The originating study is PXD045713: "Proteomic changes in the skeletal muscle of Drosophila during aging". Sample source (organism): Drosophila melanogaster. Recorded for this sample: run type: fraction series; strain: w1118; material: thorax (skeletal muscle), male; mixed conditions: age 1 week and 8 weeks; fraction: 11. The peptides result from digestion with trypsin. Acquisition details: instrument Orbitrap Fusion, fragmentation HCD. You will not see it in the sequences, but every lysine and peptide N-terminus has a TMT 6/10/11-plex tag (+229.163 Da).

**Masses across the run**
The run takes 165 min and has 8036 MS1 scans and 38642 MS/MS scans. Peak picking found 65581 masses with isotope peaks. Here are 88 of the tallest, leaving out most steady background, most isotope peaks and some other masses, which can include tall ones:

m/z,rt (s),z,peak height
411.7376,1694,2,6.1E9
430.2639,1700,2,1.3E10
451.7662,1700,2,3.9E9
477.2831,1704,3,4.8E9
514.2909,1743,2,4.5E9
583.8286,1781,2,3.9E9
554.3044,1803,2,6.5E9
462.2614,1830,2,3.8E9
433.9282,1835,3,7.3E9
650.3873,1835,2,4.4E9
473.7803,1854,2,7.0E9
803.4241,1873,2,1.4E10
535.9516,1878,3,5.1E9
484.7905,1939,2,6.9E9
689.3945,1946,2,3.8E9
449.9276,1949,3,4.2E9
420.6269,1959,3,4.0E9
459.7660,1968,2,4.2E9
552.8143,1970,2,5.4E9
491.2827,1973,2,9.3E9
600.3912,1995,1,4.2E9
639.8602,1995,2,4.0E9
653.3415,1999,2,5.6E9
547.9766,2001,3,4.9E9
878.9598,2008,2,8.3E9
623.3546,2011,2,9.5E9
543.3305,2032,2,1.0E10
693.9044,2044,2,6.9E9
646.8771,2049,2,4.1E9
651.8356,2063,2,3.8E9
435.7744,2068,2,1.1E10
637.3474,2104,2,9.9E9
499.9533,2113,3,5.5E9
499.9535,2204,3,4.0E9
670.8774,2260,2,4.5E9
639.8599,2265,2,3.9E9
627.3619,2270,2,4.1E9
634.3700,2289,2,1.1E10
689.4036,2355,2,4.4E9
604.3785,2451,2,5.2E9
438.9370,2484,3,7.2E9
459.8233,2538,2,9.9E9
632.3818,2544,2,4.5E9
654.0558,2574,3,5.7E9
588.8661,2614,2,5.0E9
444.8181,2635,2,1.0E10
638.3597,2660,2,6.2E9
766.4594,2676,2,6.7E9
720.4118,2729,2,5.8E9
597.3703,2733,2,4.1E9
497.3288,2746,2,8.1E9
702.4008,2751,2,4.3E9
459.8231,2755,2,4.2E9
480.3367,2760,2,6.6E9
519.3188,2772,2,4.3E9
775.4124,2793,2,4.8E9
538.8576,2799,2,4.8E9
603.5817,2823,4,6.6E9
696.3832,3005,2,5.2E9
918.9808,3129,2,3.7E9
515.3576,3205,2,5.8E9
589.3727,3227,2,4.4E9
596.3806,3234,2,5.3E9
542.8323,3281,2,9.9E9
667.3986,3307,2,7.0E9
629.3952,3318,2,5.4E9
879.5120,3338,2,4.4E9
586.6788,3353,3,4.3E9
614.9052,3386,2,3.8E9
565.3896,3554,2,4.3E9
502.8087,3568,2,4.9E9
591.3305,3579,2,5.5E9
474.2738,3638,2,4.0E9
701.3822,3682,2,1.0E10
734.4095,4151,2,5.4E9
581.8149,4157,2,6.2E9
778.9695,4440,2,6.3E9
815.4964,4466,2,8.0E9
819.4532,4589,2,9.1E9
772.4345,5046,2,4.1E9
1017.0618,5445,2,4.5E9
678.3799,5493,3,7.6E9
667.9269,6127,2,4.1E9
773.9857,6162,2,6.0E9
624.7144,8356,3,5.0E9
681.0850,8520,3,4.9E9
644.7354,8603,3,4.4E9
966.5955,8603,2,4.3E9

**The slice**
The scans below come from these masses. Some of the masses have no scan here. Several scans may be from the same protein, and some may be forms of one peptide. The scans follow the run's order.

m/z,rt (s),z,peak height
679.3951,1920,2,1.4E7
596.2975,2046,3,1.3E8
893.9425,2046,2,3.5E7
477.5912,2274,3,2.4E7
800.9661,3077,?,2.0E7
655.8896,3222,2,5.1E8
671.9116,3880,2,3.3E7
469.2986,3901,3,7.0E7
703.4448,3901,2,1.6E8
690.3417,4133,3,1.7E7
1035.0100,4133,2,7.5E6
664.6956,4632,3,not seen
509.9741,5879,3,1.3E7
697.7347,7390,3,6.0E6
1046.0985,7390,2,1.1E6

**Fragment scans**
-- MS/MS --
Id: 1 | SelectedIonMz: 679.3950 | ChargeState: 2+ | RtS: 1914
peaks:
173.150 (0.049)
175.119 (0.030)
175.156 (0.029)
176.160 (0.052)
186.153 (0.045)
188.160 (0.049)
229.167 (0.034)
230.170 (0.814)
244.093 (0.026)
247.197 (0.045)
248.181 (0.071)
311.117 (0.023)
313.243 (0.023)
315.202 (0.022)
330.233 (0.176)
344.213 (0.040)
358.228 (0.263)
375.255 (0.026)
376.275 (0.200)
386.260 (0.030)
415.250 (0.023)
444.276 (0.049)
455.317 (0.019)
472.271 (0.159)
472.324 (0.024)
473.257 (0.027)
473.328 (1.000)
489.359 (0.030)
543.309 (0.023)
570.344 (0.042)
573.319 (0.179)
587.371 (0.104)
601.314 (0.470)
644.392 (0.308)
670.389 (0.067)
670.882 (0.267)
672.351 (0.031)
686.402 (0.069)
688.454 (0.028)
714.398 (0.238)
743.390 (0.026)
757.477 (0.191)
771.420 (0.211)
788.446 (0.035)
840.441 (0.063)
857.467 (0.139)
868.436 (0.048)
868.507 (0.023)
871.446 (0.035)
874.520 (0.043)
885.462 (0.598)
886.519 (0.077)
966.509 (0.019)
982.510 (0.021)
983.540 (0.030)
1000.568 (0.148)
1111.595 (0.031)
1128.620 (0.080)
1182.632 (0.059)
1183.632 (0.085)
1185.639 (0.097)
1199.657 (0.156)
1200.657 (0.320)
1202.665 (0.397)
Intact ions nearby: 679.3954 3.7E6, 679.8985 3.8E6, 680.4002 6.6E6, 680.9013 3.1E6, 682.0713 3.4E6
Fragment matches: 230.170 (intact tag), 244.093 (internal NE), 330.233 (a1+), 358.228 (b1+), 376.275 (y1+), 444.276 (a2+), 455.317 (y2-H2O+), 472.271 (b2+), 473.328 (y2+), 570.344 (y3-NH3+), 573.319 (a3+), 587.371 (y3+), 601.314 (b3+), 644.392 (y4+), 670.389 (parent-H2O++), 670.882 (parent-NH3++), 686.402 (a4+), 714.398 (b4+), 757.477 (y5+), 771.420 (b5+), 857.467 (a6+), 868.436 (b6-NH3+), 868.507 (y6-H2O+), 885.462 (b6+), 886.519 (y6+), 982.510 (b7+), 983.540 (y7-NH3+), 1000.568 (y7+)
Leading candidate: QNELGNPK
How sure: 0.99
Source protein: Splicing factor 3A subunit 1 (Sf3a1, Q9VEP9)

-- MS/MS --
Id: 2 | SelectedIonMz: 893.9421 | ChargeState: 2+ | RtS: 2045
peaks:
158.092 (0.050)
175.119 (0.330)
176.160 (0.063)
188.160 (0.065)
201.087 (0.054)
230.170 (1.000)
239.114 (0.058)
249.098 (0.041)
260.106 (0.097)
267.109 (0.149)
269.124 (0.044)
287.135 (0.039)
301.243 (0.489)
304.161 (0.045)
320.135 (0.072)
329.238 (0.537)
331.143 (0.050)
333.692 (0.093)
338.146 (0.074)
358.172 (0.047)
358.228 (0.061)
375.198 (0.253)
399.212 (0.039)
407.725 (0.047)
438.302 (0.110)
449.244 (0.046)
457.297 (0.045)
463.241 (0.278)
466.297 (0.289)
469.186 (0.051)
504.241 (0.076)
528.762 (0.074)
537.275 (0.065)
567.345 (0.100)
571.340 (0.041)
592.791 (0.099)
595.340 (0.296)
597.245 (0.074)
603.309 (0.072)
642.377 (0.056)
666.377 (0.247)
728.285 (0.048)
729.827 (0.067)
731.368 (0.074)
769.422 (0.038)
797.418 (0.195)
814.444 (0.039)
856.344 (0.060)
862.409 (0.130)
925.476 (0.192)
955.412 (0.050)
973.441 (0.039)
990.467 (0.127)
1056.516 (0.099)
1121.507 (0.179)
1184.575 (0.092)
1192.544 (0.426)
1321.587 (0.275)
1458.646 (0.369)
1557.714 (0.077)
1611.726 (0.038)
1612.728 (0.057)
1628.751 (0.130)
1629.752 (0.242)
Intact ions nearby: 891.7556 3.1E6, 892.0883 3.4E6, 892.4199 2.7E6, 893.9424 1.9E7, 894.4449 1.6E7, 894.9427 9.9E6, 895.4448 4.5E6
Fragment matches: 158.092 (y1-NH3+), 175.119 (y1+), 201.087 (internal EA), 230.170 (intact tag), 239.114 (internal HE-CO), 249.098 (internal HE-H2O), 260.106 (internal MQ), 267.109 (internal HE), 287.135 (y2-NH3+), 301.243 (a1+), 304.161 (y2+), 320.135 (internal HEA-H2O), 329.238 (b1+), 331.143 (internal AMQ), 338.146 (internal HEA), 358.172 (y3-NH3+), 375.198 (y3+), 438.302 (a2+), 463.241 (b6++), 466.297 (b2+), 469.186 (internal HEAM), 504.241 (y4+), 528.762 (b7++), 567.345 (a3+), 592.791 (b8++), 595.340 (b3+), 603.309 (y5+), 666.377 (b4+), 729.827 (y12++), 731.368 (y6+), 769.422 (a5+), 797.418 (b5+), 862.409 (y7+), 925.476 (b6+), 973.441 (y8-NH3+), 990.467 (y8+), 1056.516 (b7+), 1121.507 (y9+), 1184.575 (b8+), 1192.544 (y10+), 1321.587 (y11+), 1458.646 (y12+)
Leading candidate: VHEAMQMQVEAER
How sure: 0.99
Source protein: SD03319p (Stoml2, Q8T3K9)

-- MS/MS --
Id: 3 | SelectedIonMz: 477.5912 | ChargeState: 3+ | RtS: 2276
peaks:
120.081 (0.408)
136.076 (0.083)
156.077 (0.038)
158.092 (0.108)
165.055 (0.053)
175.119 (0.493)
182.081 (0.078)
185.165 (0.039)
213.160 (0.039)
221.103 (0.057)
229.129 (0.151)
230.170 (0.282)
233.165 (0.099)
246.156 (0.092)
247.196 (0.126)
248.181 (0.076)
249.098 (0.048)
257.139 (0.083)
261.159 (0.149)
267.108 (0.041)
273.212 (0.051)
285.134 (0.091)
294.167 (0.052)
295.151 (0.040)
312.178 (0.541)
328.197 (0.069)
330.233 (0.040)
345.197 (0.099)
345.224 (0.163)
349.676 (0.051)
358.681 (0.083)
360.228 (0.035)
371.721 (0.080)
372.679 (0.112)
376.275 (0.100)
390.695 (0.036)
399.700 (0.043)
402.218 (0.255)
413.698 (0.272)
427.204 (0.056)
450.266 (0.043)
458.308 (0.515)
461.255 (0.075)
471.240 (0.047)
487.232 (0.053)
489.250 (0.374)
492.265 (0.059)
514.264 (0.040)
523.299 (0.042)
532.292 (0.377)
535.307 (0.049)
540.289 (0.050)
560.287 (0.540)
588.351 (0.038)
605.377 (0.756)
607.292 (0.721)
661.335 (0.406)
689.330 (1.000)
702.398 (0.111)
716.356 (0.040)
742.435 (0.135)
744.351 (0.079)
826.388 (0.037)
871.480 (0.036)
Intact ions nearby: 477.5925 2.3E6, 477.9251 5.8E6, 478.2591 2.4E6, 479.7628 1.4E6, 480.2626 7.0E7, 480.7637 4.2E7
Fragment matches: 120.081 (immonium F), 158.092 (y1-NH3+), 175.119 (y1+), 185.165 (internal LV-CO), 213.160 (internal LV), 229.129 (y2-NH3+), 230.170 (intact tag), 233.165 (internal FL-CO), 246.156 (y2+), 249.098 (internal EH-H2O), 257.139 (internal HF-CO), 261.159 (internal FL), 267.108 (internal EH), 285.134 (internal HF), 328.197 (y3-NH3+), 345.224 (y3+), 360.228 (internal FLV), 371.721 (y6++), 402.218 (b2+), 413.698 (b6++), 458.308 (y4+), 461.255 (a3+), 471.240 (b3-H2O+), 487.232 (b7++), 489.250 (b3+), 532.292 (a4+), 560.287 (b4+), 588.351 (y5-NH3+), 605.377 (y5+), 661.335 (a5+), 689.330 (b5+), 742.435 (y6+), 826.388 (b6+), 871.480 (y7+)
Leading candidate: GDSAEHFLVAR
How sure: 0.99
Source protein: rRNA methyltransferase 2, mitochondrial (Mrm2, Q9VDT6)

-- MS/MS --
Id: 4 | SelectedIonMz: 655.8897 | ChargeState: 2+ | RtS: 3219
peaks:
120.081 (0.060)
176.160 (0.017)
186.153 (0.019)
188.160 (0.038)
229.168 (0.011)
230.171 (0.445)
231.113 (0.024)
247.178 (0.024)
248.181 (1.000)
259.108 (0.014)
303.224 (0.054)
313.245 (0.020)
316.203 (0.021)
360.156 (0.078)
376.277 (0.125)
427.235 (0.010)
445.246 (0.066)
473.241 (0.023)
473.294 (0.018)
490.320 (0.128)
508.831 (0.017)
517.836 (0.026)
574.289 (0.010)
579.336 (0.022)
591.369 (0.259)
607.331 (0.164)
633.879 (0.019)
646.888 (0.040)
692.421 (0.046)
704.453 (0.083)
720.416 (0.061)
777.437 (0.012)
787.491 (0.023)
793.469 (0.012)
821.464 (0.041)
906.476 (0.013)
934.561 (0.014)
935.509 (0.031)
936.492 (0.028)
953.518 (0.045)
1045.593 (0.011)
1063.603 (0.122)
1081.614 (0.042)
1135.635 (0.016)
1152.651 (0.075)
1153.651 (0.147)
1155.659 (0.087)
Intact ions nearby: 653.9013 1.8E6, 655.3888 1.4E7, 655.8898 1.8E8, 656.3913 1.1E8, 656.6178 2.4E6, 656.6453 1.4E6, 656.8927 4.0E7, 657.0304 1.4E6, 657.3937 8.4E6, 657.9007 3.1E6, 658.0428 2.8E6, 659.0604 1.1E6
Fragment matches: 120.081 (immonium F), 230.171 (intact tag), 376.277 (y1+), 473.294 (y2-NH3+), 490.320 (y2+), 579.336 (a3+), 607.331 (b3+), 646.888 (parent-H2O++), 704.453 (y4+), 787.491 (y5-H2O+), 793.469 (a5+), 821.464 (b5+), 934.561 (y6-H2O+), 935.509 (b6+)
Leading candidate: EFTTLNK
How sure: 0.50
Competing matches: EFTLTNK - 0.15; something else - 0.35
Source protein: Dynein axonemal heavy chain 2 (kl-2, Q5LJP0), if the peptide is right

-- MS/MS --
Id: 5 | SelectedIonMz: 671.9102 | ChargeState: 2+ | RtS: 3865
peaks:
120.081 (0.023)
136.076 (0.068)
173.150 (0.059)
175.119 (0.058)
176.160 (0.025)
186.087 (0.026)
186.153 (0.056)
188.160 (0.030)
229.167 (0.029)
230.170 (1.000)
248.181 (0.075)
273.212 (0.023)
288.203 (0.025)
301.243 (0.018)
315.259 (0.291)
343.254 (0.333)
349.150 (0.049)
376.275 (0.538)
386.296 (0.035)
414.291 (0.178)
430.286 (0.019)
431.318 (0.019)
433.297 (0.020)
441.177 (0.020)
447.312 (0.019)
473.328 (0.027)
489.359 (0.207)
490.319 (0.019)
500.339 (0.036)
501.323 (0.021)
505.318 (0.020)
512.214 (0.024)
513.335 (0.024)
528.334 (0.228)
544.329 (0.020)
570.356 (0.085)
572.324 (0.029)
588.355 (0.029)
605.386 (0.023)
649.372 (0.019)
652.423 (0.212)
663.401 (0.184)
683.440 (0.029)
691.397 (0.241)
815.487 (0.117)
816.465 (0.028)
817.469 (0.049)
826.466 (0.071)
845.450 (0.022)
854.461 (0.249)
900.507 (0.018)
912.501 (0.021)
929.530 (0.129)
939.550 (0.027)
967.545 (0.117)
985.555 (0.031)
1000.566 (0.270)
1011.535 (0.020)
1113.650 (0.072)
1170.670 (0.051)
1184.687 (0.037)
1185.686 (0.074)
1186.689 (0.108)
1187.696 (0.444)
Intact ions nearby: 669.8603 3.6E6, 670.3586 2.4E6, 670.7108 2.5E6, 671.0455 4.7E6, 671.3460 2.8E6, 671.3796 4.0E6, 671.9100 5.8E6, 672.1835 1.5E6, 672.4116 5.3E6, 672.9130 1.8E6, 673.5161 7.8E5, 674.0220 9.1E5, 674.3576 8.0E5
Fragment matches: 136.076 (immonium Y), 186.087 (internal AN), 230.170 (intact tag), 315.259 (a1+), 343.254 (b1+), 349.150 (internal ANY), 376.275 (y1+), 386.296 (a2+), 414.291 (b2+), 441.177 (internal NYY), 489.359 (y2+), 500.339 (a3+), 512.214 (internal ANYY), 528.334 (b3+), 652.423 (y3+), 663.401 (parent-NH3++), 691.397 (b4+), 815.487 (y4+), 826.466 (a5+), 854.461 (b5+), 912.501 (y5-NH3+), 929.530 (y5+), 939.550 (a6+), 967.545 (b6+), 1000.566 (y6+)
Leading candidate: IANYYIK
How sure: 0.99
Source protein: Alpha-mannosidase (CG9468-RA, T2GG67)

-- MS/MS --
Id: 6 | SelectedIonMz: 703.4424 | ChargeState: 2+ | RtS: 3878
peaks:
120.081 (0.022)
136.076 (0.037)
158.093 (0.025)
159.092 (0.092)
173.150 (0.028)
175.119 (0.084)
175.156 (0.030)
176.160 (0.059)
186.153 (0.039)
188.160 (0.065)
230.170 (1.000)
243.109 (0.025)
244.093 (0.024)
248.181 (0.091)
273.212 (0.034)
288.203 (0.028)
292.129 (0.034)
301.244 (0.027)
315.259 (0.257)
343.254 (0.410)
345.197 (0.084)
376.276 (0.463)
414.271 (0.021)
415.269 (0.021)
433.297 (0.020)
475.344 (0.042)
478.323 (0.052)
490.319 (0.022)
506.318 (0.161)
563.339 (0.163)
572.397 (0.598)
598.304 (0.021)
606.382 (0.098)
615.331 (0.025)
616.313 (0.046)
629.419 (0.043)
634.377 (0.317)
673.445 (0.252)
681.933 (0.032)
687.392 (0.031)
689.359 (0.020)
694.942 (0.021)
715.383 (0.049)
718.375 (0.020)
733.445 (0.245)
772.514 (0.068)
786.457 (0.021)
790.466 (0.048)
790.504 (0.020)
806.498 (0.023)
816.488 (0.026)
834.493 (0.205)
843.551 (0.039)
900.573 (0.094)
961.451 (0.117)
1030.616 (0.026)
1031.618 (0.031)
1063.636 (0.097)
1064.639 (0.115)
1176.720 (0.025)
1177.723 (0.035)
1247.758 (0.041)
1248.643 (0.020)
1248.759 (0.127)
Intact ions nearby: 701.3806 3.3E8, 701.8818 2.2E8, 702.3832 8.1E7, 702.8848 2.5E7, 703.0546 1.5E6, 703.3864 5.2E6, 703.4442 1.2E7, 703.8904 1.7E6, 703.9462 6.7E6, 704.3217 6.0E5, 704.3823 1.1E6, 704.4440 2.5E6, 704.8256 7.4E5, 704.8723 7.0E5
Fragment matches: 136.076 (immonium Y), 230.170 (intact tag), 292.129 (internal YGA), 315.259 (a1+), 343.254 (b1+), 376.276 (y1+), 475.344 (y2+), 478.323 (a2+), 506.318 (b2+), 563.339 (b3+), 572.397 (y3+), 606.382 (a4+), 634.377 (b4+), 673.445 (y4+), 733.445 (b5+), 772.514 (y5+), 806.498 (a6+), 816.488 (b6-H2O+), 834.493 (b6+), 843.551 (y6+), 900.573 (y7+), 1030.616 (b8+), 1031.618 (b8+ isotope), 1063.636 (y8+), 1064.639 (y8+ isotope)
Leading candidate: LYGAVTPVK
How sure: 0.99
Source protein: 26-29kD-proteinase (CtsK1, Q9V3U6)

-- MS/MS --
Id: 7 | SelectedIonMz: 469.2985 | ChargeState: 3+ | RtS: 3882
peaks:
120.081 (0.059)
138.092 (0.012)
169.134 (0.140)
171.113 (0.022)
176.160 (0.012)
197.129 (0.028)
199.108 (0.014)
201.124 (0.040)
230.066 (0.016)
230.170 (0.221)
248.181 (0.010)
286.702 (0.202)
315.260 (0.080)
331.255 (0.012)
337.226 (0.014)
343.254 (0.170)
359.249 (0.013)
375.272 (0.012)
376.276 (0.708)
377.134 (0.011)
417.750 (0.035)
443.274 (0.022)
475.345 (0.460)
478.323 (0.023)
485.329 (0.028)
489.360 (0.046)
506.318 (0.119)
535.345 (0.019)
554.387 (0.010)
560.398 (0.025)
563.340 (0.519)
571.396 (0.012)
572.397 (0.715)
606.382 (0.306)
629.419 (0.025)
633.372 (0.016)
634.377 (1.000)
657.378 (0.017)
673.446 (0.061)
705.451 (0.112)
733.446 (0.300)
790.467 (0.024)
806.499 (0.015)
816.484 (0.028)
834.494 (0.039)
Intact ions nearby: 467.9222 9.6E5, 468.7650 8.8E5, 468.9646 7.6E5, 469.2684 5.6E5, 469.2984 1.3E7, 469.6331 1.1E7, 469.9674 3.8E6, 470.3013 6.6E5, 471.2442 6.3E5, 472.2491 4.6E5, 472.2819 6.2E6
Same neutral mass as scan 6, in a different charge state and at about the same time. Shared peaks include scan 6's b3+, b4+, b5+, b6+, y1+, y2+, y3+ and y4+.
Fragment matches: 169.134 (internal PV-CO), 171.113 (internal AV), 197.129 (internal PV), 199.108 (internal TP), 201.124 (internal VT), 230.170 (intact tag), 286.702 (y3++), 315.260 (a1+), 337.226 (y4++), 343.254 (b1+), 359.249 (y1-NH3+), 376.276 (y1+), 475.345 (y2+), 478.323 (a2+), 506.318 (b2+), 535.345 (a3+), 554.387 (y3-H2O+), 563.340 (b3+), 572.397 (y3+), 606.382 (a4+), 634.377 (b4+), 673.446 (y4+), 705.451 (a5+), 733.446 (b5+), 806.499 (a6+), 816.484 (b6-H2O+), 834.494 (b6+)
Leading candidate: LYGAVTPVK
How sure: 0.99
Source protein: 26-29kD-proteinase (CtsK1, Q9V3U6)

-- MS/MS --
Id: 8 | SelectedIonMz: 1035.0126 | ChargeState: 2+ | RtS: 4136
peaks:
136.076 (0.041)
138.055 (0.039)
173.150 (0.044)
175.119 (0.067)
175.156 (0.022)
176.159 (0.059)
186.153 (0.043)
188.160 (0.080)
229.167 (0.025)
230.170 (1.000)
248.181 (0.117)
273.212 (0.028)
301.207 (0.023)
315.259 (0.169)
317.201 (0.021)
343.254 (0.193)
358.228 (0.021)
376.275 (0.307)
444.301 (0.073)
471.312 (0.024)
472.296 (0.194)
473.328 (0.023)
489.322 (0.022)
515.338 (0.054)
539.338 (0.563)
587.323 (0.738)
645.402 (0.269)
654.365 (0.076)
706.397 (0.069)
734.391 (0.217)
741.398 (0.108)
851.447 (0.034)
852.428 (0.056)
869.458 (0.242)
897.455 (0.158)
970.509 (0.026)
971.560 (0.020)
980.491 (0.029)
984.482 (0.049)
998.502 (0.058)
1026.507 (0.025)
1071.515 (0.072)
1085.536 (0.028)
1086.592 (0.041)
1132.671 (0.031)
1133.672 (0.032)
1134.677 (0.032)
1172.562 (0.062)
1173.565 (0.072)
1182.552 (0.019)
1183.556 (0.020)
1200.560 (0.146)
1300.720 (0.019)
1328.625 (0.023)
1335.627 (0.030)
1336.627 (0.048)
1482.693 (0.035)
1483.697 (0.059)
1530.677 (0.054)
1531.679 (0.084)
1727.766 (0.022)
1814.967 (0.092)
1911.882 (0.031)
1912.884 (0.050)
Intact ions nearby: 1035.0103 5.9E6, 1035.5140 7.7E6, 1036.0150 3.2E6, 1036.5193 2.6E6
Fragment matches: 136.076 (immonium Y), 230.170 (intact tag), 315.259 (a1+), 343.254 (b1+), 376.275 (y1+), 444.301 (a2+), 472.296 (b2+), 539.338 (y2+), 587.323 (b3+), 654.365 (y3+), 706.397 (a4+), 734.391 (b4+), 741.398 (y4+), 851.447 (y5-H2O+), 852.428 (y5-NH3+), 869.458 (y5+), 897.455 (b5+), 970.509 (a6+), 980.491 (b6-H2O+), 984.482 (y6+), 998.502 (b6+), 1071.515 (y7+), 1085.536 (b7+), 1172.562 (y8+), 1173.565 (y8+ isotope), 1182.552 (b8-H2O+), 1183.556 (b8-H2O+ isotope), 1200.560 (b8+), 1328.625 (b9+), 1335.627 (y9+), 1336.627 (y9+ isotope), 1482.693 (y10+), 1483.697 (y10+ isotope), 1530.677 (b11+), 1531.679 (b11+ isotope)
Leading candidate: LEDFYTSDQSDYK
How sure: 0.99
Source protein: Tyrosine-protein kinase Src42A (Src42A, Q9V9J3)

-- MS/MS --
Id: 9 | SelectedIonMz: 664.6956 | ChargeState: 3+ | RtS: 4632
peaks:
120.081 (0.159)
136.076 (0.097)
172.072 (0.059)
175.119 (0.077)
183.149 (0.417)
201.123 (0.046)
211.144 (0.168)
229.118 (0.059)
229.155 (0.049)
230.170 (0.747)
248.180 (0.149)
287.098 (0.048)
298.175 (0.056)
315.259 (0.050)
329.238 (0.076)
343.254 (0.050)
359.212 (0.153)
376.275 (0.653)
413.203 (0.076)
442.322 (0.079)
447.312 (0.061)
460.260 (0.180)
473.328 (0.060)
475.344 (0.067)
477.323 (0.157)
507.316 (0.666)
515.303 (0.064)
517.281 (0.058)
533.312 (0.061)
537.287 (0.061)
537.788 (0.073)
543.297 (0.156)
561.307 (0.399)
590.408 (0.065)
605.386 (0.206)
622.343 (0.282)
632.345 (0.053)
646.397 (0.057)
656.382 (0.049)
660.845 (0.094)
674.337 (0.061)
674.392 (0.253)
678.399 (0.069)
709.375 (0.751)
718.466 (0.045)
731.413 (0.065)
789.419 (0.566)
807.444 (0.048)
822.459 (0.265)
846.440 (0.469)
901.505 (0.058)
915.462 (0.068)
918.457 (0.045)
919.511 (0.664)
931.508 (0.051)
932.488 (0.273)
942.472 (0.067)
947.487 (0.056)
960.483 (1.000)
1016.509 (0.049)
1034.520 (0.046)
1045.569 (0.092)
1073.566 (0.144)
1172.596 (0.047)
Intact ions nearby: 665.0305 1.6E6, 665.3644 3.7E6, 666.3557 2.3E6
Fragment matches: 172.072 (internal GN), 183.149 (internal LP-CO), 201.123 (internal LS), 211.144 (internal LP), 229.118 (internal LD), 230.170 (intact tag), 287.098 (internal DGN), 298.175 (internal PLS), 359.212 (b1+), 376.275 (y1+), 413.203 (internal PLSD), 460.260 (b2+), 507.316 (y2+), 533.312 (a3+), 543.297 (b3-H2O+), 561.307 (b3+), 622.343 (y3+), 646.397 (a4+), 656.382 (b4-H2O+), 674.392 (b4+), 709.375 (y4+), 789.419 (b5+), 822.459 (y5+), 846.440 (b6+), 901.505 (y6-H2O+), 919.511 (y6+), 932.488 (a7+), 942.472 (b7-H2O+), 960.483 (b7+), 1045.569 (a8+), 1073.566 (b8+)
Leading candidate: ETTLDGNLPLSDMK
How sure: 0.99
Source protein: Alpha-mannosidase (CG9468-RA, T2GG67)

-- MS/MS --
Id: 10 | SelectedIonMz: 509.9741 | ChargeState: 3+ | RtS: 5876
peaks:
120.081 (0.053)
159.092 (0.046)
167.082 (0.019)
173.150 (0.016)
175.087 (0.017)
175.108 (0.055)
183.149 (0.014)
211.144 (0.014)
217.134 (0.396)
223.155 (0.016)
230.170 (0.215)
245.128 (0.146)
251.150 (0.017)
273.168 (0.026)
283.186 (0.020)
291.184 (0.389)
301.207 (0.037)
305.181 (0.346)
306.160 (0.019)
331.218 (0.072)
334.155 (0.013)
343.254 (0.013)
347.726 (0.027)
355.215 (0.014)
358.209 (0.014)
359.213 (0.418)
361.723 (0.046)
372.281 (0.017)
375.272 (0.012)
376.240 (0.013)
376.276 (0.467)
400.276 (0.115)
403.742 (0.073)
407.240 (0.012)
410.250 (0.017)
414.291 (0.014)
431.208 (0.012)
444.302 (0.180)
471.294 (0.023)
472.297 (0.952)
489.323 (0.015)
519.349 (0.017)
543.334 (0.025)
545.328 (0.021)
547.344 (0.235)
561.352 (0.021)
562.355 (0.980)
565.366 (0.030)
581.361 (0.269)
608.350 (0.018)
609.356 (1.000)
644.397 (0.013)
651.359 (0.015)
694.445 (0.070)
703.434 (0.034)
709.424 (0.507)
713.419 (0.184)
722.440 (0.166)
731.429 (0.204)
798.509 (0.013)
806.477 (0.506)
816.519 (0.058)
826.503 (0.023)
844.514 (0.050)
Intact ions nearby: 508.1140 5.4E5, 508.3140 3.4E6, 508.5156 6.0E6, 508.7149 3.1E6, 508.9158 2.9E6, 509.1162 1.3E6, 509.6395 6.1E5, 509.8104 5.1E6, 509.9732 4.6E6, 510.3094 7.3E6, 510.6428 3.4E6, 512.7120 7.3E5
Fragment matches: 120.081 (immonium F), 159.092 (immonium W), 183.149 (internal LP-CO), 211.144 (internal LP), 217.134 (internal PF-CO), 223.155 (internal IH-CO), 230.170 (intact tag), 245.128 (internal PF), 251.150 (internal IH), 273.168 (y2-NH3++), 305.181 (b3++), 306.160 (internal FW-CO), 331.218 (a1+), 334.155 (internal FW), 355.215 (y3++), 358.209 (internal LPF), 359.213 (b1+), 361.723 (b4++), 376.276 (y1+), 403.742 (y4++), 410.250 (b5++), 431.208 (internal PFW), 444.302 (a2+), 472.297 (b2+), 545.328 (y2-NH3+), 562.355 (y2+), 581.361 (a3+), 609.356 (b3+), 694.445 (a4+), 709.424 (y3+), 722.440 (b4+), 806.477 (y4+)
Leading candidate: EIHLPFWK
How sure: 0.99
Source protein: Alpha-mannosidase (CG9468-RA, T2GG67)

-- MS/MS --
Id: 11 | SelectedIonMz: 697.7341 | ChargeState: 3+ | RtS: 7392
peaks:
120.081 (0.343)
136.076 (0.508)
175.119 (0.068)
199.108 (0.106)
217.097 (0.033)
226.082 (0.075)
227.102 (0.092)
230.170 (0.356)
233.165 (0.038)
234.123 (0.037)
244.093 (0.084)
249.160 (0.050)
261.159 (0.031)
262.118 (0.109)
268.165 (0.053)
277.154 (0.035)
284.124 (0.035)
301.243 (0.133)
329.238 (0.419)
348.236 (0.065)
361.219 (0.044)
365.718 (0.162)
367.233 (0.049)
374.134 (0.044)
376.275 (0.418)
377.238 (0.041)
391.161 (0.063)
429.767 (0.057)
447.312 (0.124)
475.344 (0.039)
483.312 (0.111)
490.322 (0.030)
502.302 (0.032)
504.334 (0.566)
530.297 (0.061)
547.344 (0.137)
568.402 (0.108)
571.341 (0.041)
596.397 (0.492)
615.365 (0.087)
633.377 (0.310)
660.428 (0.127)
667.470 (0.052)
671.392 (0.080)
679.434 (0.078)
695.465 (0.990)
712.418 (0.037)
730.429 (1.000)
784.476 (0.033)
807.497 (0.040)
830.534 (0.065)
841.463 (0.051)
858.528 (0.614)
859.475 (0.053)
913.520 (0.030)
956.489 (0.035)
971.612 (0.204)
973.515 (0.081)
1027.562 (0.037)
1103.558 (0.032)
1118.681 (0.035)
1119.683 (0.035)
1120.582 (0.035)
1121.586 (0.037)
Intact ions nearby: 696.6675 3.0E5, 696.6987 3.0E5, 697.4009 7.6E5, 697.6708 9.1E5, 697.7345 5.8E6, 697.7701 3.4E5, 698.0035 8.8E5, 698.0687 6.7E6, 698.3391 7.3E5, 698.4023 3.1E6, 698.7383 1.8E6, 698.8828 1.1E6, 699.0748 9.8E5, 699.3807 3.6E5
Fragment matches: 120.081 (immonium F), 136.076 (immonium Y), 199.108 (internal EP-CO), 226.082 (internal NE-H2O), 227.102 (internal EP), 230.170 (intact tag), 233.165 (internal LF-CO), 234.123 (internal FN-CO), 244.093 (internal NE), 249.160 (internal YL-CO), 261.159 (internal LF), 262.118 (internal FN), 268.165 (internal PGI), 277.154 (internal YL), 284.124 (internal PEG), 301.243 (a1+), 329.238 (b1+), 365.718 (y5++), 367.233 (internal PGIV), 376.275 (y1+), 391.161 (internal FNE), 447.312 (y2+), 483.312 (b3+), 504.334 (y3+), 530.297 (internal PGIVY), 568.402 (a4+), 596.397 (b4+), 615.365 (y4-H2O+), 633.377 (y4+), 667.470 (a5+), 695.465 (b5+), 712.418 (y5-H2O+), 730.429 (y5+), 830.534 (a6+), 841.463 (y6-H2O+), 858.528 (b6+), 859.475 (y6+), 956.489 (y7-NH3+), 971.612 (b7+), 973.515 (y7+), 1103.558 (y8-NH3+), 1118.681 (b8+), 1119.683 (b8+ isotope), 1120.582 (y8+), 1121.586 (y8+ isotope)
Leading candidate: VPGIVYLFNEPEGAK
How sure: 0.99
Source protein: Nucleoporin Ndc1 (Ndc1, Q9VCG4)

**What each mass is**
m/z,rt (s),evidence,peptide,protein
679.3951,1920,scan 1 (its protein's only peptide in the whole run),QNELGNPK,Sf3a1 (rests on one peptide)
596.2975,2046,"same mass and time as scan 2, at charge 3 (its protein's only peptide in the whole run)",VHEAMQMQVEAER,Stoml2 (rests on one peptide)
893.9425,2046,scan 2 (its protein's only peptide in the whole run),VHEAMQMQVEAER,Stoml2 (rests on one peptide)
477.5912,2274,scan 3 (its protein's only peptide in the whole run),GDSAEHFLVAR,Mrm2 (rests on one peptide)
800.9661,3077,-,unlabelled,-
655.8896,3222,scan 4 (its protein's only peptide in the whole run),EFTTLNK (only a guess),"kl-2, if the peptide is right (rests on one peptide)"
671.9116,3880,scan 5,IANYYIK,Alpha-mannosidase (T2GG67)
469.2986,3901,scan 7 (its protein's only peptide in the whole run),LYGAVTPVK,CtsK1 (rests on one peptide)
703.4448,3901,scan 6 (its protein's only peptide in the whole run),LYGAVTPVK,CtsK1 (rests on one peptide)
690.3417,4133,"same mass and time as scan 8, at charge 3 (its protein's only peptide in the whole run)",LEDFYTSDQSDYK,Src42A (rests on one peptide)
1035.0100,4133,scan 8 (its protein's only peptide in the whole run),LEDFYTSDQSDYK,Src42A (rests on one peptide)
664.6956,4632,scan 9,ETTLDGNLPLSDMK,Alpha-mannosidase (T2GG67)
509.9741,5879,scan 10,EIHLPFWK,Alpha-mannosidase (T2GG67)
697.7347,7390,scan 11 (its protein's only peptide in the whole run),VPGIVYLFNEPEGAK,Ndc1 (rests on one peptide)
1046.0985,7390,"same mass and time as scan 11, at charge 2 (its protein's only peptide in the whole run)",VPGIVYLFNEPEGAK,Ndc1 (rests on one peptide)

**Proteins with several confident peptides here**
- Scans 5, 9 and 10: 3 peptides of Alpha-mannosidase (CG9468-RA, T2GG67). These scans cover residues 571-577, 881-888 and 961-974 of its 1028 residues.